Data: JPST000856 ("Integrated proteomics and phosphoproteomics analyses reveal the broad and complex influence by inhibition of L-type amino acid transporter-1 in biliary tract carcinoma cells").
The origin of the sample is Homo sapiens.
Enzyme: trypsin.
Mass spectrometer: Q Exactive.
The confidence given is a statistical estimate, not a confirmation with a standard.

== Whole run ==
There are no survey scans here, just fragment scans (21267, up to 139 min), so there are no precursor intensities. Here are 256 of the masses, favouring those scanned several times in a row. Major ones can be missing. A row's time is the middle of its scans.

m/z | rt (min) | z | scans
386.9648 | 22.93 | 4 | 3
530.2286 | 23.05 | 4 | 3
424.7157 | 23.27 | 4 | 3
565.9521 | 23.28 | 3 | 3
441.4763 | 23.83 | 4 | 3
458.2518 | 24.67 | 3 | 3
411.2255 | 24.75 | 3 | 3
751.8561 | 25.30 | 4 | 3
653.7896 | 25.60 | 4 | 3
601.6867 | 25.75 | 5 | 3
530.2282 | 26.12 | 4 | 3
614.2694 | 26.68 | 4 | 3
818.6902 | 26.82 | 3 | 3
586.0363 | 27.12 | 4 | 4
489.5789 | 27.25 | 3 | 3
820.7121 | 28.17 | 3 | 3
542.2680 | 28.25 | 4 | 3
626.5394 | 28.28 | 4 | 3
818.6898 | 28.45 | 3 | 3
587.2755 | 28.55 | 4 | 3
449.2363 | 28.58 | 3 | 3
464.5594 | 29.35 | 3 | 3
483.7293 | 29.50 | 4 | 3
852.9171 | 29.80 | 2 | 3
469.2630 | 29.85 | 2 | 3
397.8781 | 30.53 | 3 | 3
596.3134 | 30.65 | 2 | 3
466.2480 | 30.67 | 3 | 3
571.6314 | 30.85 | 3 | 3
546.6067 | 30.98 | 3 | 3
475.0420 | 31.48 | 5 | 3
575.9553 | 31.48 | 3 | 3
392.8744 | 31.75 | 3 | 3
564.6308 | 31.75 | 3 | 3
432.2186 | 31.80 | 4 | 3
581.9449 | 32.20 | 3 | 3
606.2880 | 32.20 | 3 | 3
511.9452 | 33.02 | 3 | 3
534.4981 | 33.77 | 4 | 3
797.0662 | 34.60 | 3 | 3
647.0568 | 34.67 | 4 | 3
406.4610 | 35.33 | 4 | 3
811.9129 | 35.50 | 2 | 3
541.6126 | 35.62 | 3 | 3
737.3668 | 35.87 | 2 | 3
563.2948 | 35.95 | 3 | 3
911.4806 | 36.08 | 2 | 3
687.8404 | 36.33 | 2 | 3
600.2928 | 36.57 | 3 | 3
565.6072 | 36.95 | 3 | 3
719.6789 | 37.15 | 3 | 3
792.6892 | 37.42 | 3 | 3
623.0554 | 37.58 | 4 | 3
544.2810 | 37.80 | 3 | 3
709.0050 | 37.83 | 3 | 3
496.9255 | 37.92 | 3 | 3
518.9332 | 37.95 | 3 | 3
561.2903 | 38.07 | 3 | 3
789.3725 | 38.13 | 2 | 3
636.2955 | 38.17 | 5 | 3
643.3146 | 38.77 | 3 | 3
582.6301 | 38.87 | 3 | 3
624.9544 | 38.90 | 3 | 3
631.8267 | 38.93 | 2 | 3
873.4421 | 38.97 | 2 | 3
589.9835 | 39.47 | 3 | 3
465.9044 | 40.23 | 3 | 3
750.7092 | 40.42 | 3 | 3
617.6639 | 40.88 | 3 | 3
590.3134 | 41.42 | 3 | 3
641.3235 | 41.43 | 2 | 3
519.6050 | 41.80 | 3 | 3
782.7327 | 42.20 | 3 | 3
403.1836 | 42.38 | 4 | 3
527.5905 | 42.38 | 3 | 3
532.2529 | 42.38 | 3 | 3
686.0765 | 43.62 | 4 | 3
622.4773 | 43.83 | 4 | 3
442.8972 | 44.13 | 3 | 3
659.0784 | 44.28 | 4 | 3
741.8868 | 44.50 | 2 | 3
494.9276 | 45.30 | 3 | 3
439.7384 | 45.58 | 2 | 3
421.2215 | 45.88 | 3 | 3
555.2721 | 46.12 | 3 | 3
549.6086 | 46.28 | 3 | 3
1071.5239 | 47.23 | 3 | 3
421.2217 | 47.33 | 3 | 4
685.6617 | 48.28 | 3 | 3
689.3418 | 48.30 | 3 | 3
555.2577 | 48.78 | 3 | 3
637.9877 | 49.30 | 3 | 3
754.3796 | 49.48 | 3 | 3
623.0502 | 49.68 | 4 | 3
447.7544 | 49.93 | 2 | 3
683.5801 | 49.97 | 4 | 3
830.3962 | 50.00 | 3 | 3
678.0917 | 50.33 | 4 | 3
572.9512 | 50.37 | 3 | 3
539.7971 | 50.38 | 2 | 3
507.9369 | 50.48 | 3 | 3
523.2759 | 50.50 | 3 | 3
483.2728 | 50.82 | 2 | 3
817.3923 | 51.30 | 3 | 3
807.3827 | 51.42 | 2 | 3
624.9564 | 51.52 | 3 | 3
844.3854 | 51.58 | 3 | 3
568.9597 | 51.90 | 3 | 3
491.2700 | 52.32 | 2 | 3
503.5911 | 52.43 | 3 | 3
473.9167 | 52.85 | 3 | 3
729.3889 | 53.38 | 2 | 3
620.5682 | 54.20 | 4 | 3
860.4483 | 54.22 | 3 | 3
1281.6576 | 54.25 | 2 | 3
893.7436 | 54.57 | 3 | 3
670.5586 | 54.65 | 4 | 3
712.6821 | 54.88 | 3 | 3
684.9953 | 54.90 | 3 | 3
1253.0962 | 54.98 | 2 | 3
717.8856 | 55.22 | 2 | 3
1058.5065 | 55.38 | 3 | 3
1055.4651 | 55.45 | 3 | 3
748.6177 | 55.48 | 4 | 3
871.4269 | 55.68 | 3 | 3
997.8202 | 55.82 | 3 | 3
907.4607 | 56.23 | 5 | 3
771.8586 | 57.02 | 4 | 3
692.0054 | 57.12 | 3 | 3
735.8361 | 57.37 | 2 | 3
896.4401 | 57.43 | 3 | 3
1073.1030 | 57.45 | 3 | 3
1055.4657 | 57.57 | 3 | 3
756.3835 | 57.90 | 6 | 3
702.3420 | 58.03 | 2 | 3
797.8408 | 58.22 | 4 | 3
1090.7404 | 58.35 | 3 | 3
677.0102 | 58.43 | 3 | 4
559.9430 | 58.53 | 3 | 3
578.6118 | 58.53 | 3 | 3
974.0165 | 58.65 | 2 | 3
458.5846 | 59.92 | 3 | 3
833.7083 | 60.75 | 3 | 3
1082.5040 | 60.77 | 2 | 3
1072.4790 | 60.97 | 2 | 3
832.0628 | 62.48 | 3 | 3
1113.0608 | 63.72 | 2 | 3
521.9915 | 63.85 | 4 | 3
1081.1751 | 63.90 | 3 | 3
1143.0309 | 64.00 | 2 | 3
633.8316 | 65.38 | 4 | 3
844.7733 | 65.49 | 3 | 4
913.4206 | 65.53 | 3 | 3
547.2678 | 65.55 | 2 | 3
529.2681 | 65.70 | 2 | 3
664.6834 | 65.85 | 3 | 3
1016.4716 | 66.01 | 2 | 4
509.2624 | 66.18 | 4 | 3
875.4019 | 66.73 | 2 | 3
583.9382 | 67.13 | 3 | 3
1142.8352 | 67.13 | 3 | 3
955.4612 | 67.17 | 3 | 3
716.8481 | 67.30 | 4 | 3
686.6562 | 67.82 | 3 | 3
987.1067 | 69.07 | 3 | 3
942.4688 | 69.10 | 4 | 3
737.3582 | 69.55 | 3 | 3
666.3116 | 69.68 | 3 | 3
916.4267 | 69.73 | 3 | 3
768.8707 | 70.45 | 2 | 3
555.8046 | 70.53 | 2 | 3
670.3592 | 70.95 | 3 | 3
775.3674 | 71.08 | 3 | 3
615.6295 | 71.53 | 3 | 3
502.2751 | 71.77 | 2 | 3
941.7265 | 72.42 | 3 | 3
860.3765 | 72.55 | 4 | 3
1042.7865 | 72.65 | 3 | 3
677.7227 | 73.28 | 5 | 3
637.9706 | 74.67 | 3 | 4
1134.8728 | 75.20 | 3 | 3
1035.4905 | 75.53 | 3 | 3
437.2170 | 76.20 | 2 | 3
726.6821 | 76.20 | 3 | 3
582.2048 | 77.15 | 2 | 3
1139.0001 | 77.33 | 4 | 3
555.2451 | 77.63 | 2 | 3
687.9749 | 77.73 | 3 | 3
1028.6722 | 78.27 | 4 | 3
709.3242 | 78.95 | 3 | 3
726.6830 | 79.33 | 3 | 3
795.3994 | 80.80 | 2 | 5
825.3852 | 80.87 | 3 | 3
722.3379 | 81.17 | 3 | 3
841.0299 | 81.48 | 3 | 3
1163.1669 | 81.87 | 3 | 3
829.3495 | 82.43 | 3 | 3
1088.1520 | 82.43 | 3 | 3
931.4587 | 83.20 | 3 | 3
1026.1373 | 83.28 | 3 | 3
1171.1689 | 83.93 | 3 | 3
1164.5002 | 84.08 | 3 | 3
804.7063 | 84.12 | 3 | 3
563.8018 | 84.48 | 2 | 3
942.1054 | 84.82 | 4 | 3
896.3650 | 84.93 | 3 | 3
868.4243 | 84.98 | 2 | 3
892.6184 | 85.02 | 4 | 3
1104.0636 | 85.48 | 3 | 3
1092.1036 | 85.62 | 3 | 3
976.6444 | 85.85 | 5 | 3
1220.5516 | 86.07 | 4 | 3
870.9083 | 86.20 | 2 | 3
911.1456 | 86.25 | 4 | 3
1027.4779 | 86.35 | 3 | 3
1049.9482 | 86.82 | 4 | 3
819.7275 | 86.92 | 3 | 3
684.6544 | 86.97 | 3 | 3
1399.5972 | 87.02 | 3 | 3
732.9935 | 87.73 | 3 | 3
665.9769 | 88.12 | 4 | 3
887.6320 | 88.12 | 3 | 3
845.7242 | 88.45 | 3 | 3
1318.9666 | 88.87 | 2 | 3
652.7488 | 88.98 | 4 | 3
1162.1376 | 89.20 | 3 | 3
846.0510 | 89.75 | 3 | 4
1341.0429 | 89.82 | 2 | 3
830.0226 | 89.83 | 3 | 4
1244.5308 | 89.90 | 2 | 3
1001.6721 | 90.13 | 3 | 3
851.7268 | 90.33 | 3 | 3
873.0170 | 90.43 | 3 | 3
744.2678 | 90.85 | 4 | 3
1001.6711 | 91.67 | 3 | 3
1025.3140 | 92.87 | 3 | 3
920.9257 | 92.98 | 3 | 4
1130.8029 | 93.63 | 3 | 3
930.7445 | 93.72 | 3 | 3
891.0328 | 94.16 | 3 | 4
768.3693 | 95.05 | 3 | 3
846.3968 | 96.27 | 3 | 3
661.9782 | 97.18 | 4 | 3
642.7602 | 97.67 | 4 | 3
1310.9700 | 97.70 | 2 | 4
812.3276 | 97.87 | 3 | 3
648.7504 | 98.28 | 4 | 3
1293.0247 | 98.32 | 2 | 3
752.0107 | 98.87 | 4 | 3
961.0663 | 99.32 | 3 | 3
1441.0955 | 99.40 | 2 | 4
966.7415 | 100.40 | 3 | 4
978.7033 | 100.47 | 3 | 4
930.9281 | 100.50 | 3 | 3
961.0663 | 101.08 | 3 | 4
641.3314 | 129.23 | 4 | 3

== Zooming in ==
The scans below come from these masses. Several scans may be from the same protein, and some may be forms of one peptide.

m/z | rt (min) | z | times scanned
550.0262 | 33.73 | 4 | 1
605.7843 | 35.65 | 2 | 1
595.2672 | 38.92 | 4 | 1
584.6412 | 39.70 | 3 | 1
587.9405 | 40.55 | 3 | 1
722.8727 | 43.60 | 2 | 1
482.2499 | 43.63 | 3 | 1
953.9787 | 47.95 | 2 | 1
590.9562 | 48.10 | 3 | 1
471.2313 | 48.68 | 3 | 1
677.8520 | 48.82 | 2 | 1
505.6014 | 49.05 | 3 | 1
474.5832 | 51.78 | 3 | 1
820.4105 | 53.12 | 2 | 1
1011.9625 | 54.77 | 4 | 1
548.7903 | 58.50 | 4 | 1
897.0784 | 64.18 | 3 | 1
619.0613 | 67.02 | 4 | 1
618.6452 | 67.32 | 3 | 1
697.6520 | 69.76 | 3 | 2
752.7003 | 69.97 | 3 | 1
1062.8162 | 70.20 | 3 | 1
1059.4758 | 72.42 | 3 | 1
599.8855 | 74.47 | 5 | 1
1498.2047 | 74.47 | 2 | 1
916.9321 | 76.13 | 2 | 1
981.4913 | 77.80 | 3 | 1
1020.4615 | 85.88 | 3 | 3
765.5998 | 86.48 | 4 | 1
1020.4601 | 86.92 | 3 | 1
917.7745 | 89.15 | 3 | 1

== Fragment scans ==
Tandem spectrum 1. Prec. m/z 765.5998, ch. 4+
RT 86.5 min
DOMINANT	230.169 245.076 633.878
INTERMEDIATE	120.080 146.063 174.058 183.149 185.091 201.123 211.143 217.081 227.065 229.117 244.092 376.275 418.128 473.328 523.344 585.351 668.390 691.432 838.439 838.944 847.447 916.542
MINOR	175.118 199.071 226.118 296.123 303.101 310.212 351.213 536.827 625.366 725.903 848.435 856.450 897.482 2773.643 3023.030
Top hit: [+42.0106]-MEDLDQS[+79.9663]PLVSSSDS[+79.9663]PPRPQPAFK[+229.1629]
How sure: probable, 95%
Runners-up: nothing close
Source protein: Reticulon-4 (RTN4, Q9NQC3)
Fragment assignments: {"376.275": "y1", "523.344": "y2", "691.432": "y4", "916.542": "y6", "536.827": "y7(2+)", "585.351": "y8(2+)", "633.878": "y9(2+)", "174.058": "b1", "303.101": "b2", "418.128": "b3", "625.366": "y9-NH3(2+)", "668.390": "y10-H3PO4(2+)", "725.903": "y11-H3PO4(2+)", "856.450": "y14-H3PO4(2+)", "146.063": "a1", "183.149": "int. PL-CO", "201.123": "int. DL-CO", "211.143": "int. PL", "217.081": "int. ED-CO", "226.118": "int. PQ", "227.065": "int. ED-H2O", "229.117": "int. DL", "244.092": "int. DQ", "245.076": "int. ED", "310.212": "int. PLV", "351.213": "int. PPR", "120.080": "imm(F)", "230.169": "tag ion"}

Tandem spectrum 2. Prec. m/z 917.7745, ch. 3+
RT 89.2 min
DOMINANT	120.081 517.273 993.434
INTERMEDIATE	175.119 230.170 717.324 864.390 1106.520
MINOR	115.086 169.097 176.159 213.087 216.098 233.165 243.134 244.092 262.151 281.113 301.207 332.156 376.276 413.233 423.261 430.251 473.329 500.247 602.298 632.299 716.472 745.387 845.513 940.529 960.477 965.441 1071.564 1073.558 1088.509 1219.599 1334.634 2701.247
Top hit: [+229.1629]-AEGDDFELLDQSELSQLDPASSR
How sure: confident, 99%
Runners-up: nothing close
Source protein: Reticulophagy regulator 3 (RETREG3, Q86VR2)
Fragment assignments: {"175.119": "y1", "262.151": "y2", "517.273": "y5", "632.299": "y6", "745.387": "y7", "960.477": "y9", "1073.558": "y10", "301.207": "b1", "430.251": "b2", "602.298": "b4", "717.324": "b5", "864.390": "b6", "993.434": "b7", "1106.520": "b8", "1219.599": "b9", "1334.634": "b10", "332.156": "y3-NH3", "500.247": "y5-NH3", "1088.509": "b8-H2O", "965.441": "a7", "169.097": "int. PA", "213.087": "int. DP", "216.098": "int. QS", "243.134": "int. EL", "244.092": "int. DQ", "120.081": "imm(F)", "230.170": "tag ion"}

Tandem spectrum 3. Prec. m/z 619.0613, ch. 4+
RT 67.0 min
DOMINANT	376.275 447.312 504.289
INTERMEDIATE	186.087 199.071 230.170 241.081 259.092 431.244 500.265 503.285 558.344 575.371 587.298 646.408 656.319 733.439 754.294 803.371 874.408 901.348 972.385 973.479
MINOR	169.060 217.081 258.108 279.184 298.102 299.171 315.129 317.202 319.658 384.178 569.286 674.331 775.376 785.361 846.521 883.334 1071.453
Top hit: [+229.1629]-SNS[+79.9663]SSEAVLGQEELSAQAK[+229.1629]
How sure: probable, 90%
Runners-up: [+229.1629]-SNSS[+79.9663]SEAVLGQEELSAQAK[+229.1629] (unlikely, 10%)
Source protein: Rab11 family-interacting protein 5 (RAB11FIP5, Q9BXF6)
Fragment assignments (top candidate): {"376.275": "y1", "447.312": "y2", "575.371": "y3", "646.408": "y4", "733.439": "y5", "846.521": "y6", "317.202": "b1", "431.244": "b2", "901.348": "b6", "972.385": "b7", "1071.453": "b8", "558.344": "y3-NH3", "500.265": "b3-H3PO4", "587.298": "b4-H3PO4", "674.331": "b5-H3PO4", "754.294": "b5-H2O", "803.371": "b6-H3PO4", "883.334": "b6-H2O", "874.408": "b7-H3PO4", "973.479": "b8-H3PO4", "186.087": "int. GQ", "199.071": "int. SE-H2O", "217.081": "int. SE", "241.081": "int. EE-H2O", "258.108": "int. QE", "259.092": "int. EE", "299.171": "int. LGQ", "315.129": "int. GQE", "230.170": "tag ion"}

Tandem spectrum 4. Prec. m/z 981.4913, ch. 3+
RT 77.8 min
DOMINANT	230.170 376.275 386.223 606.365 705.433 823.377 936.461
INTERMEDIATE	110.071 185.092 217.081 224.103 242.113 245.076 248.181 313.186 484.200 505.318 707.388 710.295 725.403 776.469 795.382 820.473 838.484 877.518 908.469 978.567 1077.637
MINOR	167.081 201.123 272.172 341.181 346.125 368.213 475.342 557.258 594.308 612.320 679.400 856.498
Top hit: [+229.1629]-SS[+79.9663]PELLPSGVTDENEVTTAVTEK[+229.1629] with an M+1 precursor
How sure: likely, 80%
Runners-up: [+229.1629]-S[+79.9663]SPELLPSGVTDENEVTTAVTEK[+229.1629] with an M+1 precursor (unlikely, 15%)
Source protein: Epidermal growth factor receptor substrate 15 (EPS15, P42566)
Fragment assignments (top candidate): {"376.275": "y1", "505.318": "y2", "606.365": "y3", "705.433": "y4", "776.469": "y5", "877.518": "y6", "978.567": "y7", "1077.637": "y8", "484.200": "b2", "710.295": "b4", "823.377": "b5", "936.461": "b6", "386.223": "b2-H3PO4", "612.320": "b4-H3PO4", "725.403": "b5-H3PO4", "838.484": "b6-H3PO4", "795.382": "a5", "908.469": "a6", "167.081": "int. PS-H2O", "185.092": "int. PS", "201.123": "int. VT", "217.081": "int. TD", "224.103": "int. PSG-H2O", "242.113": "int. PSG", "245.076": "int. DE", "341.181": "int. PSGV", "346.125": "int. TDE", "557.258": "int. PSGVTD", "230.170": "tag ion"}

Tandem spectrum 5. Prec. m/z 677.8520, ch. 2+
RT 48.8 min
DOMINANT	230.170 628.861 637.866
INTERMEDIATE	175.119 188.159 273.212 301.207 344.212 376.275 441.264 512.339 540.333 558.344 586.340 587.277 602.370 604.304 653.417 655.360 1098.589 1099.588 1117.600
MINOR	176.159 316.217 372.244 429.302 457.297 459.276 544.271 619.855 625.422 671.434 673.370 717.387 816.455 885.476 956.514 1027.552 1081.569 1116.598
Top hit: [+229.1629]-AAS[+79.9663]VIPGSTSR
How sure: confident, 99%
Runners-up: nothing close
Source protein: Calcium/calmodulin-dependent protein kinase kinase 1 (CAMKK1, Q8N5S9)
Fragment assignments: {"175.119": "y1", "604.304": "y6", "717.387": "y7", "816.455": "y8", "301.207": "b1", "372.244": "b2", "587.277": "y6-NH3", "885.476": "y9-H3PO4", "956.514": "y10-H3PO4", "441.264": "b3-H3PO4", "540.333": "b4-H3PO4", "653.417": "b5-H3PO4", "273.212": "a1", "628.861": "p-H3PO4(2+)", "230.170": "tag ion"}

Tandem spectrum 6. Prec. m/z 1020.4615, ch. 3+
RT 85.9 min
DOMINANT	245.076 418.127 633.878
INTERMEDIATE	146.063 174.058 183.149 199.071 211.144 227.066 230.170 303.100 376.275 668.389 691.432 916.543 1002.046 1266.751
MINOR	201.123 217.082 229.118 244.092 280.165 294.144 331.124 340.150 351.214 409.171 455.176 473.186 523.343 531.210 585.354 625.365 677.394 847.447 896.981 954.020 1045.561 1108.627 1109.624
Top hit: [+42.0106]-MEDLDQS[+79.9663]PLVSSSDS[+79.9663]PPRPQPAFK[+229.1629]
How sure: unlikely, 20%
Runners-up: [+42.0106]-MEDLDQS[+79.9663]PLVS[+79.9663]SSDSPPRPQPAFK[+229.1629] (unlikely, 15%); [+42.0106]-MEDLDQS[+79.9663]PLVSS[+79.9663]SDSPPRPQPAFK[+229.1629] (unlikely, 10%); [+42.0106]-MEDLDQS[+79.9663]PLVSSS[+79.9663]DSPPRPQPAFK[+229.1629] (unlikely, 10%)
Source protein: Reticulon-4 (RTN4, Q9NQC3), if the peptide is right
Fragment assignments (top candidate): {"376.275": "y1", "523.343": "y2", "691.432": "y4", "916.543": "y6", "585.354": "y8(2+)", "1266.751": "y9", "633.878": "y9(2+)", "174.058": "b1", "303.100": "b2", "418.127": "b3", "531.210": "b4", "625.365": "y9-NH3(2+)", "668.389": "y10-H3PO4(2+)", "146.063": "a1", "183.149": "int. PL-CO", "201.123": "int. DL-CO", "211.144": "int. PL", "217.082": "int. ED-CO", "227.066": "int. ED-H2O", "229.118": "int. DL", "244.092": "int. DQ", "245.076": "int. ED", "351.214": "int. PPR", "473.186": "int. EDLD", "230.170": "tag ion"}

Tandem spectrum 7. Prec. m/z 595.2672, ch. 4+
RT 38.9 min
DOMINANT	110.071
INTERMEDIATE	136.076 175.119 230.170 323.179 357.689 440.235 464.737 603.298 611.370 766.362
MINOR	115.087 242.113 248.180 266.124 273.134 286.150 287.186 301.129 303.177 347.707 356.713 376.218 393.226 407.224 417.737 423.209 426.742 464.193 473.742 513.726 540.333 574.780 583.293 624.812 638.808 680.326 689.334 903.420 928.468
Top hit: [+229.1629]-GRSDS[+79.9663]VDYGQTHYYHQR
How sure: probable, 95%
Runners-up: nothing close
Source protein: Protein Smaug homolog 1 (SAMD4A, Q9UPU9)
Fragment assignments: {"175.119": "y1", "303.177": "y2", "440.235": "y3", "603.298": "y4", "766.362": "y5", "903.420": "y6", "323.179": "b4(2+)", "513.726": "b7(2+)", "286.150": "y2-NH3", "423.209": "y3-NH3", "357.689": "b5-H3PO4(2+)", "407.224": "b6-H3PO4(2+)", "928.468": "b7-H3PO4", "464.737": "b7-H3PO4(2+)", "574.780": "b9-H3PO4(2+)", "638.808": "b10-H3PO4(2+)", "689.334": "b11-H3PO4(2+)", "266.124": "int. HQ", "273.134": "int. HY-CO", "301.129": "int. HY", "464.193": "int. HYY", "110.071": "imm(H)", "136.076": "imm(Y)", "230.170": "tag ion"}

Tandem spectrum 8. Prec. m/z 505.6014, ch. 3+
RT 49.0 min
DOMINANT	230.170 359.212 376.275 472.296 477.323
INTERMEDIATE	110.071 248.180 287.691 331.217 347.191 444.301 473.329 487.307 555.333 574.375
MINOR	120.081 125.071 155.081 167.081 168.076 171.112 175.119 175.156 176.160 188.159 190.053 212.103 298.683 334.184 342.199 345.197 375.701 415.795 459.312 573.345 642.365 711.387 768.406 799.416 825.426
Top hit: [+229.1629]-ELTS[+79.9663]SGGPTK[+229.1629]
How sure: possible, 50%
Runners-up: [+229.1629]-ELTSS[+79.9663]GGPTK[+229.1629] (possible, 45%)
Source protein: Nucleoporin SEH1 (SEH1L, Q96EE3)
Fragment assignments (top candidate): {"376.275": "y1", "477.323": "y2", "574.375": "y3", "287.691": "y3(2+)", "359.212": "b1", "472.296": "b2", "573.345": "b3", "459.312": "y2-H2O", "555.333": "b3-H2O", "642.365": "b4-H3PO4", "331.217": "a1", "444.301": "a2", "155.081": "int. GP", "212.103": "int. GGP", "230.170": "tag ion"}

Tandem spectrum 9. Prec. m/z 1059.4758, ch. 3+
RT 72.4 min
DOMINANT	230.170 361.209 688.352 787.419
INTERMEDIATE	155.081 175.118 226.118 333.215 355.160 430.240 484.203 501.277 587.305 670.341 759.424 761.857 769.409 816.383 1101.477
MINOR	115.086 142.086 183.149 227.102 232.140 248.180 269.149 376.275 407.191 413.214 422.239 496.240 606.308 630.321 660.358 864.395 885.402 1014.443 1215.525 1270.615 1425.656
Top hit: no confident match

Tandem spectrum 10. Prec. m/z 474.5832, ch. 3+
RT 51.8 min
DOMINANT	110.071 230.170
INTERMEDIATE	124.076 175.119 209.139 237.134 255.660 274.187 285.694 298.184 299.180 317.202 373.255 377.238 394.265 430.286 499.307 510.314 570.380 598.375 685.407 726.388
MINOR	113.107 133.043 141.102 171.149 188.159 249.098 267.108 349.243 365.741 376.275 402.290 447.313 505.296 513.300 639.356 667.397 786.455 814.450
Top hit: [+229.1629]-SIS[+79.9663]VSEHVVR
How sure: confident, 98%
Runners-up: nothing close
Source protein: Tuberin (TSC2, P49815)
Fragment assignments: {"175.119": "y1", "274.187": "y2", "373.255": "y3", "510.314": "y4", "255.660": "y4(2+)", "639.356": "y5", "726.388": "y6", "317.202": "b1", "430.286": "b2", "499.307": "b3-H3PO4", "598.375": "b4-H3PO4", "685.407": "b5-H3PO4", "814.450": "b6-H3PO4", "402.290": "a2", "209.139": "int. HV-CO", "237.134": "int. HV", "249.098": "int. EH-H2O", "267.108": "int. EH", "110.071": "imm(H)", "230.170": "tag ion"}

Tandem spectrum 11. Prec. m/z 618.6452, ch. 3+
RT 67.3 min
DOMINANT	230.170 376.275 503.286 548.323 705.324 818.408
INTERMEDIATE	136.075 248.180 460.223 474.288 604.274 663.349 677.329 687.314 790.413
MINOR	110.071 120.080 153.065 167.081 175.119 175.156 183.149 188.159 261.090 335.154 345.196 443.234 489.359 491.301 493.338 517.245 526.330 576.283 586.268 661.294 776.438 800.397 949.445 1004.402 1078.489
Top hit: [+229.1629]-DDGSTLMEIDGDK[+229.1629]
How sure: confident, 99%
Runners-up: nothing close
Source protein: Actin-like protein 6A (ACTL6A, O96019)
Fragment assignments: {"376.275": "y1", "491.301": "y2", "548.323": "y3", "663.349": "y4", "776.438": "y5", "345.196": "b1", "460.223": "b2", "517.245": "b3", "604.274": "b4", "705.324": "b5", "818.408": "b6", "949.445": "b7", "1078.489": "b8", "586.268": "b4-H2O", "687.314": "b5-H2O", "800.397": "b6-H2O", "576.283": "a4", "677.329": "a5", "790.413": "a6", "261.090": "int. ME", "230.170": "tag ion"}

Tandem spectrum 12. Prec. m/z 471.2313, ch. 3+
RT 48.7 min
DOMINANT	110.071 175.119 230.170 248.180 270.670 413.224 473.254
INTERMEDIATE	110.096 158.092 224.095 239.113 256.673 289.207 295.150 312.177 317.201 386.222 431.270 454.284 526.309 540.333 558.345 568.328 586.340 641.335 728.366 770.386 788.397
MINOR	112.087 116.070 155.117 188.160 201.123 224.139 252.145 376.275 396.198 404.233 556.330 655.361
Top hit: [+229.1629]-SSS[+79.9663]LSDLTHR
How sure: probable, 90%
Runners-up: [+229.1629]-SS[+79.9663]SLSDLTHR (unlikely, 5%)
Source protein: Early estrogen-induced gene 1 protein (EEIG1, Q5T9C2)
Fragment assignments (top candidate): {"175.119": "y1", "312.177": "y2", "413.224": "y3", "526.309": "y4", "641.335": "y5", "728.366": "y6", "317.201": "b1", "404.233": "b2", "158.092": "y1-NH3", "295.150": "y2-NH3", "396.198": "y3-NH3", "386.222": "b2-H2O", "473.254": "b3-H3PO4", "586.340": "b4-H3PO4", "788.397": "b6-H3PO4", "289.207": "a1", "201.123": "int. LS", "239.113": "int. TH", "110.071": "imm(H)", "112.087": "imm(R-NH3)", "230.170": "tag ion"}

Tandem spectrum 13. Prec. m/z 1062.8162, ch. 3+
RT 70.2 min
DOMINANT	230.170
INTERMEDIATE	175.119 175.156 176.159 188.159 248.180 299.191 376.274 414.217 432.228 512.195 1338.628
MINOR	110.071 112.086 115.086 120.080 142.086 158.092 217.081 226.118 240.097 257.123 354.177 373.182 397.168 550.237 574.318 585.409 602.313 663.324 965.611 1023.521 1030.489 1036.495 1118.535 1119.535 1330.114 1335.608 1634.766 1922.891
Top hit: [+229.1629]-S[+79.9663]DPEELREPQQSFSEAQQQLC[+57.0215]NTR
How sure: probable, 90%
Runners-up: nothing close
Source protein: Golgin subfamily B member 1 (GOLGB1, Q14789)
Fragment assignments: {"175.119": "y1", "550.237": "y4", "663.324": "y5", "1118.535": "y9", "397.168": "b1", "512.195": "b2", "158.092": "y1-NH3", "373.182": "y3-NH3", "414.217": "b2-H3PO4", "354.177": "int. PQQ", "112.086": "imm(R-NH3)", "120.080": "imm(F)", "230.170": "tag ion", "1119.535": "y9 13C"}

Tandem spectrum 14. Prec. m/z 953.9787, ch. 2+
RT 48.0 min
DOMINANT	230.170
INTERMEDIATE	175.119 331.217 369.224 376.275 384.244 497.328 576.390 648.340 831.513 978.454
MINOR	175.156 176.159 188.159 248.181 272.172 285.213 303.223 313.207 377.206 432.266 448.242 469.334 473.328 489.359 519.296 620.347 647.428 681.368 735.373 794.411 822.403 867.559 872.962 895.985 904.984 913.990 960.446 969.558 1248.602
Top hit: [+229.1629]-TTSESSSS[+79.9663]PSASLK[+229.1629]
How sure: probable, 85%
Runners-up: [+229.1629]-TTSESSS[+79.9663]SPSASLK[+229.1629] (unlikely, 10%)
Source protein: Integrator complex subunit 12 (INTS12, Q96CB8)
Fragment assignments (top candidate): {"376.275": "y1", "489.359": "y2", "576.390": "y3", "647.428": "y4", "831.513": "y6", "331.217": "b1", "432.266": "b2", "519.296": "b3", "648.340": "b4", "735.373": "b5", "822.403": "b6", "978.454": "b8-H3PO4", "303.223": "a1", "620.347": "a4", "794.411": "a6", "904.984": "p-H3PO4(2+)", "230.170": "tag ion"}

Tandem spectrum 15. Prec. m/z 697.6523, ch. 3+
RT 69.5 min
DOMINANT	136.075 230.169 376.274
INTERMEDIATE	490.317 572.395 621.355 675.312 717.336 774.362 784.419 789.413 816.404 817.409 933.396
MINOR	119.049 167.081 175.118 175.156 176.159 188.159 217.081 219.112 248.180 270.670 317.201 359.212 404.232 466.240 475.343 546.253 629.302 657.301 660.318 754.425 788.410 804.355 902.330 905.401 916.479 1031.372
Top hit: [+229.1629]-SSS[+79.9663]SDEEYIYMNK[+229.1629]
How sure: possible, 50%
Runners-up: [+229.1629]-SSSS[+79.9663]DEEYIYMNK[+229.1629] (possible, 45%)
Source protein: Actin filament-associated protein 1-like 2 (AFAP1L2, Q8N4X5)
Fragment assignments (top candidate): {"376.274": "y1", "490.317": "y2", "621.355": "y3", "784.419": "y4", "717.336": "y9(2+)", "317.201": "b1", "404.232": "b2", "902.330": "b6", "1031.372": "b7", "675.312": "b5-H3PO4", "804.355": "b6-H3PO4", "933.396": "b7-H3PO4", "136.075": "imm(Y)", "230.169": "tag ion"}

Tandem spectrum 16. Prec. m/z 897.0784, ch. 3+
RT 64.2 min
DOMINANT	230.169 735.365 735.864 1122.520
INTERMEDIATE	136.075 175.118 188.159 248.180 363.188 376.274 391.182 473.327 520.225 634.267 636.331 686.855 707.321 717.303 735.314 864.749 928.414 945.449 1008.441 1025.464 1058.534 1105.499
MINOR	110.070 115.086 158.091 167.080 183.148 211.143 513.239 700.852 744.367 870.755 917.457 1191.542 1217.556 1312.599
Top hit: [+229.1629]-C[+57.0215]EN[+0.9840]T[+79.9663]PLIGRESPPPSYTSSMR
How sure: probable, 90%
Runners-up: nothing close
Source protein: Protein tweety homolog 3 (TTYH3, Q9C0H2)
Fragment assignments: {"175.118": "y1", "928.414": "y8", "1025.464": "y9", "513.239": "y9(2+)", "1122.520": "y10", "634.267": "b3", "1105.499": "b17(2+)", "158.091": "y1-NH3", "1008.441": "y9-NH3", "1191.542": "y11-H2O", "717.303": "b4-H3PO4", "735.365": "b11-H3PO4(2+)", "136.075": "imm(Y)", "230.169": "tag ion", "735.864": "b11-H3PO4(2+) 13C"}

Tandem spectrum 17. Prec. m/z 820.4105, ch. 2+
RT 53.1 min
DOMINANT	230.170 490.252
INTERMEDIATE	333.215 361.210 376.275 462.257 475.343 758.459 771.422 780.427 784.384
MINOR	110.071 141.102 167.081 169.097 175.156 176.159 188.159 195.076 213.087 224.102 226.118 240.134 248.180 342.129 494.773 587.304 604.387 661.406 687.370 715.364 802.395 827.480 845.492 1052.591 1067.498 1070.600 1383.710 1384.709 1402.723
Top hit: [+229.1629]-MEPQS[+79.9663]PGEVK[+229.1629]
How sure: confident, 99%
Runners-up: nothing close
Source protein: Histone-lysine N-methyltransferase MECOM (MECOM, Q03112)
Fragment assignments: {"376.275": "y1", "475.343": "y2", "604.387": "y3", "661.406": "y4", "758.459": "y5", "361.210": "b1", "490.252": "b2", "587.304": "b3", "715.364": "b4", "827.480": "y6-H3PO4", "1052.591": "y8-H3PO4", "784.384": "b5-H3PO4", "1067.498": "b8-H3PO4", "333.215": "a1", "462.257": "a2", "687.370": "a4", "771.422": "p-H3PO4(2+)", "226.118": "int. PQ", "230.170": "tag ion"}

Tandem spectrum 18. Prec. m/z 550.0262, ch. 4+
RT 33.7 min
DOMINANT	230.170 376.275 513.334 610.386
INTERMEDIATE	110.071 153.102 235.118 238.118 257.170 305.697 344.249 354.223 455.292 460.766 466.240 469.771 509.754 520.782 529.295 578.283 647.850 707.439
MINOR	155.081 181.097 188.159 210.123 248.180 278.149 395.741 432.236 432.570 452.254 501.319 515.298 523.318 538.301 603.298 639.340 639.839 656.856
Top hit: [+229.1629]-RS[+79.9663]PRPDHPGT[+79.9663]PPHK[+229.1629]
How sure: confident, 99%
Runners-up: nothing close
Source protein: Wee1-like protein kinase (WEE1, P30291)
Fragment assignments: {"376.275": "y1", "513.334": "y2", "257.170": "y2(2+)", "610.386": "y3", "305.697": "y3(2+)", "707.439": "y4", "354.223": "y4(2+)", "509.754": "b6(2+)", "578.283": "b7(2+)", "395.741": "y5-H3PO4(2+)", "455.292": "b2-H3PO4", "460.766": "b6-H3PO4(2+)", "529.295": "b7-H3PO4(2+)", "155.081": "int. PG", "235.118": "int. HP", "466.240": "int. PRPD", "603.298": "int. PRPDH", "110.071": "imm(H)", "230.170": "tag ion"}

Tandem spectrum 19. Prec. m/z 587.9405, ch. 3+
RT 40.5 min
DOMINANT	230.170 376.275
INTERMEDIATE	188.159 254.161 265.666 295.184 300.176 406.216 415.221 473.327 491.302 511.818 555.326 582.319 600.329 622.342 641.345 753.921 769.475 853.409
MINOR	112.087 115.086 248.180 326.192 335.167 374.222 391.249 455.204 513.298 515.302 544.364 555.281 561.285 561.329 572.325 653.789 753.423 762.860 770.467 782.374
Top hit: [+229.1629]-GSRS[+79.9663]PDAC[+57.0215]MDK[+229.1629]
How sure: confident, 99%
Runners-up: nothing close
Source protein: Transcription factor TFIIIB component B'' homolog (BDP1, A6H8Y1)
Fragment assignments: {"376.275": "y1", "491.302": "y2", "622.342": "y3", "782.374": "y4", "853.409": "y5", "374.222": "b2", "265.666": "b3(2+)", "455.204": "b6(2+)", "513.298": "b3-NH3", "300.176": "b4-H3PO4(2+)", "406.216": "b6-H3PO4(2+)", "555.281": "p-H3PO4(3+)", "112.087": "imm(R-NH3)", "230.170": "tag ion"}

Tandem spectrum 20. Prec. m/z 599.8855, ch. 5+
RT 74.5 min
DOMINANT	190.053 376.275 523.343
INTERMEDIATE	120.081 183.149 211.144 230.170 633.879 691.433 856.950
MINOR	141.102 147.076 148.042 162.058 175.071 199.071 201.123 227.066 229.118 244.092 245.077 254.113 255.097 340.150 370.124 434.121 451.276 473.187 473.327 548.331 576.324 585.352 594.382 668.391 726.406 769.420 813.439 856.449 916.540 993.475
Relative to scan 1, the neutral mass is about 63.98 Da lighter. Recurring here: scan 1's y1, y2, y4, y6, y8(2+) and y9(2+).
Top hit: [+42.0106]-M[+15.9949]EDLDQSPLVSSSDS[+79.9663]PPRPQPAFK[+229.1629]
How sure: probable, 95%
Runners-up: nothing close
Source protein: Reticulon-4 (RTN4, Q9NQC3)
Fragment assignments: {"376.275": "y1", "523.343": "y2", "594.382": "y3", "691.433": "y4", "916.540": "y6", "585.352": "y8(2+)", "633.879": "y9(2+)", "190.053": "b1", "434.121": "b3", "668.391": "y10-H3PO4(2+)", "769.420": "y12-H3PO4(2+)", "856.449": "y14-H3PO4(2+)", "255.097": "b2-CH4SO", "370.124": "b3-CH4SO", "162.058": "a1", "147.076": "int. SS-CO", "175.071": "int. SS", "183.149": "int. PL-CO", "201.123": "int. DL-CO", "211.144": "int. PL", "227.066": "int. ED-H2O", "229.118": "int. DL", "244.092": "int. DQ", "245.077": "int. ED", "473.187": "int. EDLD", "576.324": "int. PPRPQ", "120.081": "imm(F)", "230.170": "tag ion", "856.950": "y14-H3PO4(2+) 13C"}

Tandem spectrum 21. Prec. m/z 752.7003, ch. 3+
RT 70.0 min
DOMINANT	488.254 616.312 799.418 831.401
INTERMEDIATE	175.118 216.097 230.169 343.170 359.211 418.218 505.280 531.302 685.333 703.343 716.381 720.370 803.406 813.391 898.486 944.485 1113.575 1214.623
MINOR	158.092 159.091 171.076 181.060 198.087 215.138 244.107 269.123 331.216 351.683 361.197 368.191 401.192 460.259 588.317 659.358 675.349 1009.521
Top hit: [+229.1629]-EEQSQITSQVT[+79.9663]GQIGWR
How sure: confident, 99%
Runners-up: nothing close
Source protein: AP-2 complex subunit mu (AP2M1, Q96CW1)
Fragment assignments: {"175.118": "y1", "361.197": "y2", "418.218": "y3", "531.302": "y4", "659.358": "y5", "716.381": "y6", "359.211": "b1", "488.254": "b2", "616.312": "b3", "703.343": "b4", "831.401": "b5", "944.485": "b6", "158.092": "y1-NH3", "401.192": "y3-NH3", "799.418": "y7-H3PO4", "898.486": "y8-H3PO4", "1113.575": "y10-H3PO4", "1214.623": "y11-H3PO4", "685.333": "b4-H2O", "813.391": "b5-H2O", "331.216": "a1", "460.259": "a2", "588.317": "a3", "675.349": "a4", "803.406": "a5", "198.087": "int. QS-H2O", "215.138": "int. IT", "216.097": "int. QS", "244.107": "int. GW", "159.091": "imm(W)", "230.169": "tag ion"}

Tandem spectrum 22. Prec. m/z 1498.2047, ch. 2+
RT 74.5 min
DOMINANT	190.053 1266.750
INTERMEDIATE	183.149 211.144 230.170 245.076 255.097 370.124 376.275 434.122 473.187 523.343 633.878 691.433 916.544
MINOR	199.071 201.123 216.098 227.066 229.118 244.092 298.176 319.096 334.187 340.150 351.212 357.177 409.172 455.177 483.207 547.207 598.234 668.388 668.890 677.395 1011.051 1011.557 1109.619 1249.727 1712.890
The same neutral mass as scan 20, at another charge and at about the same time. Shared peaks include scan 20's b1, b3, y1, y2, y4 and y6.
Top hit: [+42.0106]-M[+15.9949]EDLDQSPLVSSSDS[+79.9663]PPRPQPAFK[+229.1629]
How sure: probable, 85%
Runners-up: nothing close
Source protein: Reticulon-4 (RTN4, Q9NQC3)
Fragment assignments: {"376.275": "y1", "523.343": "y2", "691.433": "y4", "916.544": "y6", "1266.750": "y9", "190.053": "b1", "319.096": "b2", "434.122": "b3", "547.207": "b4", "1249.727": "y9-NH3", "1011.051": "y17-H3PO4(2+)", "255.097": "b2-CH4SO", "370.124": "b3-CH4SO", "483.207": "b4-CH4SO", "598.234": "b5-CH4SO", "183.149": "int. PL-CO", "201.123": "int. DL-CO", "211.144": "int. PL", "216.098": "int. QS", "227.066": "int. ED-H2O", "229.118": "int. DL", "244.092": "int. DQ", "245.076": "int. ED", "298.176": "int. SPL", "351.212": "int. PPR", "357.177": "int. LDQ", "473.187": "int. EDLD", "230.170": "tag ion", "1011.557": "y17-H3PO4(2+) 13C"}

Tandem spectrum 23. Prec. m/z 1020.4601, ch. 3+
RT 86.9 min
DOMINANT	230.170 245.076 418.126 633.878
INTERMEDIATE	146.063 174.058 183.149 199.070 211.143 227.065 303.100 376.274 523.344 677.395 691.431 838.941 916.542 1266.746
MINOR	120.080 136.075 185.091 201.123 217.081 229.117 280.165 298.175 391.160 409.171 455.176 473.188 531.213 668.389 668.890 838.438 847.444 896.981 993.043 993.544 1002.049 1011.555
Top hit: [+42.0106]-MEDLDQS[+79.9663]PLVSSSDS[+79.9663]PPRPQPAFK[+229.1629]
How sure: unlikely, 25%
Runners-up: [+42.0106]-MEDLDQS[+79.9663]PLVS[+79.9663]SSDSPPRPQPAFK[+229.1629] (unlikely, 15%); [+42.0106]-MEDLDQSPLVSSS[+79.9663]DS[+79.9663]PPRPQPAFK[+229.1629] (unlikely, 10%); [+42.0106]-MEDLDQSPLVSS[+79.9663]SDS[+79.9663]PPRPQPAFK[+229.1629] (unlikely, 10%)
Source protein: Reticulon-4 (RTN4, Q9NQC3), if the peptide is right
Fragment assignments (top candidate): {"376.274": "y1", "523.344": "y2", "691.431": "y4", "916.542": "y6", "1266.746": "y9", "633.878": "y9(2+)", "174.058": "b1", "303.100": "b2", "418.126": "b3", "531.213": "b4", "668.389": "y10-H3PO4(2+)", "146.063": "a1", "183.149": "int. PL-CO", "201.123": "int. DL-CO", "211.143": "int. PL", "217.081": "int. ED-CO", "227.065": "int. ED-H2O", "229.117": "int. DL", "245.076": "int. ED", "473.188": "int. EDLD", "120.080": "imm(F)", "230.170": "tag ion", "668.890": "y10-H3PO4(2+) 13C"}

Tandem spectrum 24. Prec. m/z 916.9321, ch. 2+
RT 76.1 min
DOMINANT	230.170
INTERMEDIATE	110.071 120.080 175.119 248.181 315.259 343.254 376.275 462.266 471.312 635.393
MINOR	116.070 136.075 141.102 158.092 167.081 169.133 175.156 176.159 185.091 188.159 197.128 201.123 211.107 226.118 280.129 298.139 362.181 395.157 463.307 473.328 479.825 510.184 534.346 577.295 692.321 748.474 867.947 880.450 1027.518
Top hit: [+229.1629]-LQLS[+79.9663]FQDDDSISR
How sure: confident, 99%
Runners-up: nothing close
Source protein: Centrosomal protein of 192 kDa (CEP192, Q8TEP8)
Fragment assignments: {"175.119": "y1", "462.266": "y4", "577.295": "y5", "692.321": "y6", "343.254": "b1", "471.312": "b2", "158.092": "y1-NH3", "880.450": "b5-H2O", "315.259": "a1", "867.947": "p-H3PO4(2+)", "120.080": "imm(F)", "230.170": "tag ion"}

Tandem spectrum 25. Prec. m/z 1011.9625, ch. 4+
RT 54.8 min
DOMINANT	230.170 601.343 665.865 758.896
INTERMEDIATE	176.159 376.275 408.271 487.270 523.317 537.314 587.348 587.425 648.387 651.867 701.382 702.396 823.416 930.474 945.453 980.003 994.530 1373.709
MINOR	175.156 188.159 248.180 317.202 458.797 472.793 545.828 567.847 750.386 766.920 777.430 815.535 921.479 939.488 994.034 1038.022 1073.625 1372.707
Top hit: [+229.1629]-K[+229.1629]VEEEQEADEEDVS[+79.9663]EEEAES[+79.9663]K[+229.1629]EGTNK[+229.1629] with an M+1 precursor
How sure: confident, 99%
Runners-up: nothing close
Source protein: Thioredoxin-related transmembrane protein 1 (TMX1, Q9H3N1)
Fragment assignments: {"376.275": "y1", "648.387": "y4", "777.430": "y5", "567.847": "y6(2+)", "587.425": "b1", "815.535": "b3", "408.271": "b3(2+)", "472.793": "b4(2+)", "1073.625": "b5", "537.314": "b5(2+)", "601.343": "b6(2+)", "665.865": "b7(2+)", "701.382": "b8(2+)", "758.896": "b9(2+)", "823.416": "b10(2+)", "945.453": "b12(2+)", "702.396": "y9-H3PO4(2+)", "766.920": "y10-H3PO4(2+)", "750.386": "b9-NH3(2+)", "230.170": "tag ion"}

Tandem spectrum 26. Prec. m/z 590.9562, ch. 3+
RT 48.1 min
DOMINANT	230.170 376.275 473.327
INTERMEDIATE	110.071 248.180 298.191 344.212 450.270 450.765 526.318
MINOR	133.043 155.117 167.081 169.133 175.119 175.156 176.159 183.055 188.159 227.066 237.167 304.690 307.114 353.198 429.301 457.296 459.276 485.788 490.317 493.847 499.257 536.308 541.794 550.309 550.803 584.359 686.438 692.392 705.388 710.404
Top hit: [+229.1629]-NLS[+79.9663]PSNSC[+57.0215]EPK[+229.1629]
How sure: probable, 95%
Runners-up: nothing close
Source protein: Transcription factor TFIIIB component B'' homolog (BDP1, A6H8Y1)
Fragment assignments: {"376.275": "y1", "473.327": "y2", "237.167": "y2(2+)", "344.212": "b1", "457.296": "b2", "584.359": "y3-H2O", "526.318": "b3-H3PO4", "710.404": "b5-H3PO4", "429.301": "a2", "133.043": "imm(C(cam))", "230.170": "tag ion"}

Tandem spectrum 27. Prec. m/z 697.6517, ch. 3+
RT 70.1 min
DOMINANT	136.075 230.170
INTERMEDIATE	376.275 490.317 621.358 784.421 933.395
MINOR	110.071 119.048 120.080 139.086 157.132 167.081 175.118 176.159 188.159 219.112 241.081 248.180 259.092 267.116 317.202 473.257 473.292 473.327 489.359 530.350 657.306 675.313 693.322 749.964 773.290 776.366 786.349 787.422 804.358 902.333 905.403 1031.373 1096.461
Top hit: [+229.1629]-SSS[+79.9663]SDEEYIYMNK[+229.1629]
How sure: possible, 45%
Runners-up: [+229.1629]-SS[+79.9663]SSDEEYIYMNK[+229.1629] (possible, 40%); [+229.1629]-SSSS[+79.9663]DEEYIYMNK[+229.1629] (unlikely, 10%)
Source protein: Actin filament-associated protein 1-like 2 (AFAP1L2, Q8N4X5)
Fragment assignments (top candidate): {"376.275": "y1", "490.317": "y2", "621.358": "y3", "784.421": "y4", "317.202": "b1", "773.290": "b5", "902.333": "b6", "1031.373": "b7", "473.292": "y2-NH3", "473.257": "b3-H3PO4", "675.313": "b5-H3PO4", "804.358": "b6-H3PO4", "933.395": "b7-H3PO4", "1096.461": "b8-H3PO4", "241.081": "int. EE-H2O", "259.092": "int. EE", "136.075": "imm(Y)", "230.170": "tag ion"}

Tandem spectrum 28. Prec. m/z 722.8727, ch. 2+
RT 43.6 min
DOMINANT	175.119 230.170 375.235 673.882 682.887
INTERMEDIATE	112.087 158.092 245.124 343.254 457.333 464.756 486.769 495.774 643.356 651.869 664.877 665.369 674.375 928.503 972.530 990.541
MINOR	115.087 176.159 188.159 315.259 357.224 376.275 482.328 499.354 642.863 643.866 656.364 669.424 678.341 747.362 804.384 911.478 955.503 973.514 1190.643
Top hit: [+229.1629]-LRTS[+79.9663]TSDLSR
How sure: likely, 80%
Runners-up: [+229.1629]-LRTSTS[+79.9663]DLSR (unlikely, 5%); [+229.1629]-LRT[+79.9663]STSDLSR (unlikely, 5%)
Source protein: Rho GTPase-activating protein 21 (ARHGAP21, Q5T5U3)
Fragment assignments (top candidate): {"175.119": "y1", "375.235": "y3", "678.341": "y6", "343.254": "b1", "499.354": "b2", "158.092": "y1-NH3", "245.124": "y2-NH3", "357.224": "y3-H2O", "747.362": "y7-H3PO4", "482.328": "b2-NH3", "669.424": "b4-H3PO4", "972.530": "b7-H3PO4", "486.769": "b7-H3PO4(2+)", "315.259": "a1", "673.882": "p-H3PO4(2+)", "112.087": "imm(R-NH3)", "230.170": "tag ion"}

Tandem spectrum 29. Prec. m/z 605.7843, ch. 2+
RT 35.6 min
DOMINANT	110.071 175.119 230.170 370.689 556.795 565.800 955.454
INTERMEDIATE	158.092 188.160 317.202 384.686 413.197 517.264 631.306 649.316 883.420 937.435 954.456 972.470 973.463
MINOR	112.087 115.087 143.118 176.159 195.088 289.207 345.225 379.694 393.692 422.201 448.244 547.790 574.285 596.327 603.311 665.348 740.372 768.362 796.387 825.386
Top hit: [+229.1629]-SMS[+79.9663]GGHGLR
How sure: confident, 99%
Runners-up: nothing close
Source protein: Tuberin (TSC2, P49815)
Fragment assignments: {"175.119": "y1", "345.225": "y3", "596.327": "y6", "317.202": "b1", "448.244": "b2", "158.092": "y1-NH3", "665.348": "y7-H3PO4", "796.387": "y8-H3PO4", "517.264": "b3-H3PO4", "574.285": "b4-H3PO4", "631.306": "b5-H3PO4", "768.362": "b6-H3PO4", "384.686": "b6-H3PO4(2+)", "825.386": "b7-H3PO4", "413.197": "b7-H3PO4(2+)", "289.207": "a1", "556.795": "p-H3PO4(2+)", "195.088": "int. GH", "110.071": "imm(H)", "112.087": "imm(R-NH3)", "230.170": "tag ion"}

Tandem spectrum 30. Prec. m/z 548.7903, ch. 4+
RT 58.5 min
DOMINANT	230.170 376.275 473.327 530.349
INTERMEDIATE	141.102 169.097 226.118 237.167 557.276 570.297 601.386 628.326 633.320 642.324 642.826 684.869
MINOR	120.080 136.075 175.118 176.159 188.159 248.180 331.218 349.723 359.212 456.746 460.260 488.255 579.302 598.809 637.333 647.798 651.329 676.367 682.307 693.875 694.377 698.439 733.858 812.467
Top hit: [+229.1629]-EESPTRIN[+0.9840]GS[+79.9663]IPAGPK[+229.1629]
How sure: likely, 80%
Runners-up: [+229.1629]-EES[+79.9663]PTRINGSIPAGPK[+229.1629] with an M+1 precursor (unlikely, 10%)
Source protein: NAD-dependent protein deacylase sirtuin-6 (SIRT6, Q8N6T7)
Fragment assignments (top candidate): {"376.275": "y1", "473.327": "y2", "237.167": "y2(2+)", "530.349": "y3", "601.386": "y4", "698.439": "y5", "349.723": "y5(2+)", "359.212": "b1", "488.255": "b2", "579.302": "b8(2+)", "557.276": "b3-H2O", "570.297": "b8-H2O(2+)", "598.809": "b9-H2O(2+)", "642.324": "b10-H3PO4(2+)", "682.307": "b10-H2O(2+)", "331.218": "a1", "460.260": "a2", "141.102": "int. PA-CO", "169.097": "int. PA", "226.118": "int. PAG", "230.170": "tag ion", "642.826": "b10-H3PO4(2+) 13C"}

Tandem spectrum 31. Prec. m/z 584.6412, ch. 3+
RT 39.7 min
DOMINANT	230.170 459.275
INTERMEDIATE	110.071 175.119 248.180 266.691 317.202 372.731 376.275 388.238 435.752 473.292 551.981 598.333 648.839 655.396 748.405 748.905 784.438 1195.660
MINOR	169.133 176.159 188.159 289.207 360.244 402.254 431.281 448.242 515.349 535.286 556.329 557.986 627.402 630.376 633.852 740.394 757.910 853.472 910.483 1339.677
Top hit: [+229.1629]-SAAPVEGS[+79.9663]PDRK[+229.1629]
How sure: confident, 99%
Runners-up: nothing close
Source protein: Rab11 family-interacting protein 5 (RAB11FIP5, Q9BXF6)
Fragment assignments: {"376.275": "y1", "266.691": "y2(2+)", "372.731": "y4(2+)", "317.202": "b1", "388.238": "b2", "459.275": "b3", "556.329": "b4", "655.396": "b5", "784.438": "b6", "515.349": "y2-NH3", "630.376": "y3-NH3", "435.752": "y6-H3PO4(2+)", "1195.660": "y9-H3PO4", "598.333": "y9-H3PO4(2+)", "633.852": "y10-H3PO4(2+)", "910.483": "b8-H3PO4", "289.207": "a1", "360.244": "a2", "431.281": "a3", "627.402": "a5", "551.981": "p-H3PO4(3+)", "230.170": "tag ion"}

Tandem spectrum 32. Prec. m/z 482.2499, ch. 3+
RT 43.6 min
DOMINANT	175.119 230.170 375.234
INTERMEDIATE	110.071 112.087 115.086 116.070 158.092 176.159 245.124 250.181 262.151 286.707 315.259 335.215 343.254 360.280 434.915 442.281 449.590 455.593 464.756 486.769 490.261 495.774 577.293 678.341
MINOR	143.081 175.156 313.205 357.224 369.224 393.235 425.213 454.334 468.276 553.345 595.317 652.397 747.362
Top hit: [+229.1629]-LRTS[+79.9663]TSDLSR
How sure: likely, 80%
Runners-up: [+229.1629]-LRT[+79.9663]STSDLSR (unlikely, 20%)
Source protein: Rho GTPase-activating protein 21 (ARHGAP21, Q5T5U3)
Fragment assignments (top candidate): {"175.119": "y1", "262.151": "y2", "375.234": "y3", "490.261": "y4", "577.293": "y5", "678.341": "y6", "343.254": "b1", "250.181": "b2(2+)", "158.092": "y1-NH3", "245.124": "y2-NH3", "357.224": "y3-H2O", "747.362": "y7-H3PO4", "335.215": "b4-H3PO4(2+)", "486.769": "b7-H3PO4(2+)", "315.259": "a1", "449.590": "p-H3PO4(3+)", "112.087": "imm(R-NH3)", "230.170": "tag ion"}

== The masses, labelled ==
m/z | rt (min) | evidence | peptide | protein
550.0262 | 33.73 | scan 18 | [+229.1629]-RS[+79.9663]PRPDHPGT[+79.9663]PPHK[+229.1629] | WEE1
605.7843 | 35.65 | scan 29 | [+229.1629]-SMS[+79.9663]GGHGLR | TSC2
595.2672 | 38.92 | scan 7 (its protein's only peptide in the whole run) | [+229.1629]-GRSDS[+79.9663]VDYGQTHYYHQR | SAMD4A (rests on one peptide)
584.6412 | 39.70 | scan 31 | [+229.1629]-SAAPVEGS[+79.9663]PDRK[+229.1629] | RAB11FIP5
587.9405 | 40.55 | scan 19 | [+229.1629]-GSRS[+79.9663]PDAC[+57.0215]MDK[+229.1629] | BDP1
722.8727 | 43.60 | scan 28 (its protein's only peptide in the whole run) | [+229.1629]-LRTS[+79.9663]TSDLSR (site uncertain) | ARHGAP21 (rests on one peptide)
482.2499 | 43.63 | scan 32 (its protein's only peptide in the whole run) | [+229.1629]-LRTS[+79.9663]TSDLSR (site uncertain) | ARHGAP21 (rests on one peptide)
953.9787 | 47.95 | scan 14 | [+229.1629]-TTSESSSS[+79.9663]PSASLK[+229.1629] (site uncertain) | INTS12
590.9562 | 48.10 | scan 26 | [+229.1629]-NLS[+79.9663]PSNSC[+57.0215]EPK[+229.1629] | BDP1
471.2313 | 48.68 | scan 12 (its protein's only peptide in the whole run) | [+229.1629]-SSS[+79.9663]LSDLTHR (site uncertain) | EEIG1 (rests on one peptide)
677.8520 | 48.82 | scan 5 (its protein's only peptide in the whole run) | [+229.1629]-AAS[+79.9663]VIPGSTSR | CAMKK1 (rests on one peptide)
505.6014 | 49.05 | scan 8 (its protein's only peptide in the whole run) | [+229.1629]-ELTS[+79.9663]SGGPTK[+229.1629] (site uncertain) | SEH1L (rests on one peptide)
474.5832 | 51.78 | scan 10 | [+229.1629]-SIS[+79.9663]VSEHVVR | TSC2
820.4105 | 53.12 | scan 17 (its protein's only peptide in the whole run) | [+229.1629]-MEPQS[+79.9663]PGEVK[+229.1629] | MECOM (rests on one peptide)
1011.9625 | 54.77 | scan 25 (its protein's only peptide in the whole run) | [+229.1629]-K[+229.1629]VEEEQEADEEDVS[+79.9663]EEEAES[+79.9663]K[+229.1629]EGTNK[+229.1629] with an M+1 precursor | TMX1 (rests on one peptide)
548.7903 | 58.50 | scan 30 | [+229.1629]-EESPTRIN[+0.9840]GS[+79.9663]IPAGPK[+229.1629] (modification uncertain) | SIRT6
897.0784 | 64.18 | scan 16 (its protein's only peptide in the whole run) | [+229.1629]-C[+57.0215]EN[+0.9840]T[+79.9663]PLIGRESPPPSYTSSMR | TTYH3 (rests on one peptide)
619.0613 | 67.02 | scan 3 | [+229.1629]-SNS[+79.9663]SSEAVLGQEELSAQAK[+229.1629] (site uncertain) | RAB11FIP5
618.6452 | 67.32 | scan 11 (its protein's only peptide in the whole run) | [+229.1629]-DDGSTLMEIDGDK[+229.1629] | ACTL6A (rests on one peptide)
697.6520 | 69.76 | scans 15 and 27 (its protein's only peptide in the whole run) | [+229.1629]-SSS[+79.9663]SDEEYIYMNK[+229.1629] (site uncertain) | AFAP1L2 (rests on one peptide)
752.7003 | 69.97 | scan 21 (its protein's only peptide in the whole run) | [+229.1629]-EEQSQITSQVT[+79.9663]GQIGWR | AP2M1 (rests on one peptide)
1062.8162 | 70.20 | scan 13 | [+229.1629]-S[+79.9663]DPEELREPQQSFSEAQQQLC[+57.0215]NTR | GOLGB1
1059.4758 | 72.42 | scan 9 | no label | -
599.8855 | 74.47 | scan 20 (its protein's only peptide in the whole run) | [+42.0106]-M[+15.9949]EDLDQSPLVSSSDS[+79.9663]PPRPQPAFK[+229.1629] | RTN4 (rests on one peptide)
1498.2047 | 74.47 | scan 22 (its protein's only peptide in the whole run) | [+42.0106]-M[+15.9949]EDLDQSPLVSSSDS[+79.9663]PPRPQPAFK[+229.1629] | RTN4 (rests on one peptide)
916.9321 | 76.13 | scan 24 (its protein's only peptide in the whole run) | [+229.1629]-LQLS[+79.9663]FQDDDSISR | CEP192 (rests on one peptide)
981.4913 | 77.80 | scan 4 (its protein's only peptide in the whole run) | [+229.1629]-SS[+79.9663]PELLPSGVTDENEVTTAVTEK[+229.1629] with an M+1 precursor (site uncertain) | EPS15 (rests on one peptide)
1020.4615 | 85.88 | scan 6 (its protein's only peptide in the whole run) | [+42.0106]-MEDLDQS[+79.9663]PLVSSSDS[+79.9663]PPRPQPAFK[+229.1629] (only a guess) | RTN4, if the peptide is right (rests on one peptide)
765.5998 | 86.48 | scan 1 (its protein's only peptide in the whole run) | [+42.0106]-MEDLDQS[+79.9663]PLVSSSDS[+79.9663]PPRPQPAFK[+229.1629] | RTN4 (rests on one peptide)
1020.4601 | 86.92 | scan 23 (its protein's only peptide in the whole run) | [+42.0106]-MEDLDQS[+79.9663]PLVSSSDS[+79.9663]PPRPQPAFK[+229.1629] (only a guess) | RTN4, if the peptide is right (rests on one peptide)
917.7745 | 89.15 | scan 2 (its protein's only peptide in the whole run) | [+229.1629]-AEGDDFELLDQSELSQLDPASSR | RETREG3 (rests on one peptide)

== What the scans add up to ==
- Scans 3 and 31: 2 peptides of Rab11 family-interacting protein 5 (RAB11FIP5, Q9BXF6). These scans cover residues 393-411 and 531-542 of its 653 residues.
- Scans 10 and 29: 2 peptides of Tuberin (TSC2, P49815). These scans cover residues 979-988 and 1130-1138 of its 1807 residues.
- Scans 19 and 26: 2 peptides of Transcription factor TFIIIB component B'' homolog (BDP1, A6H8Y1). These scans cover residues 1522-1532 and 2448-2458 of its 2624 residues.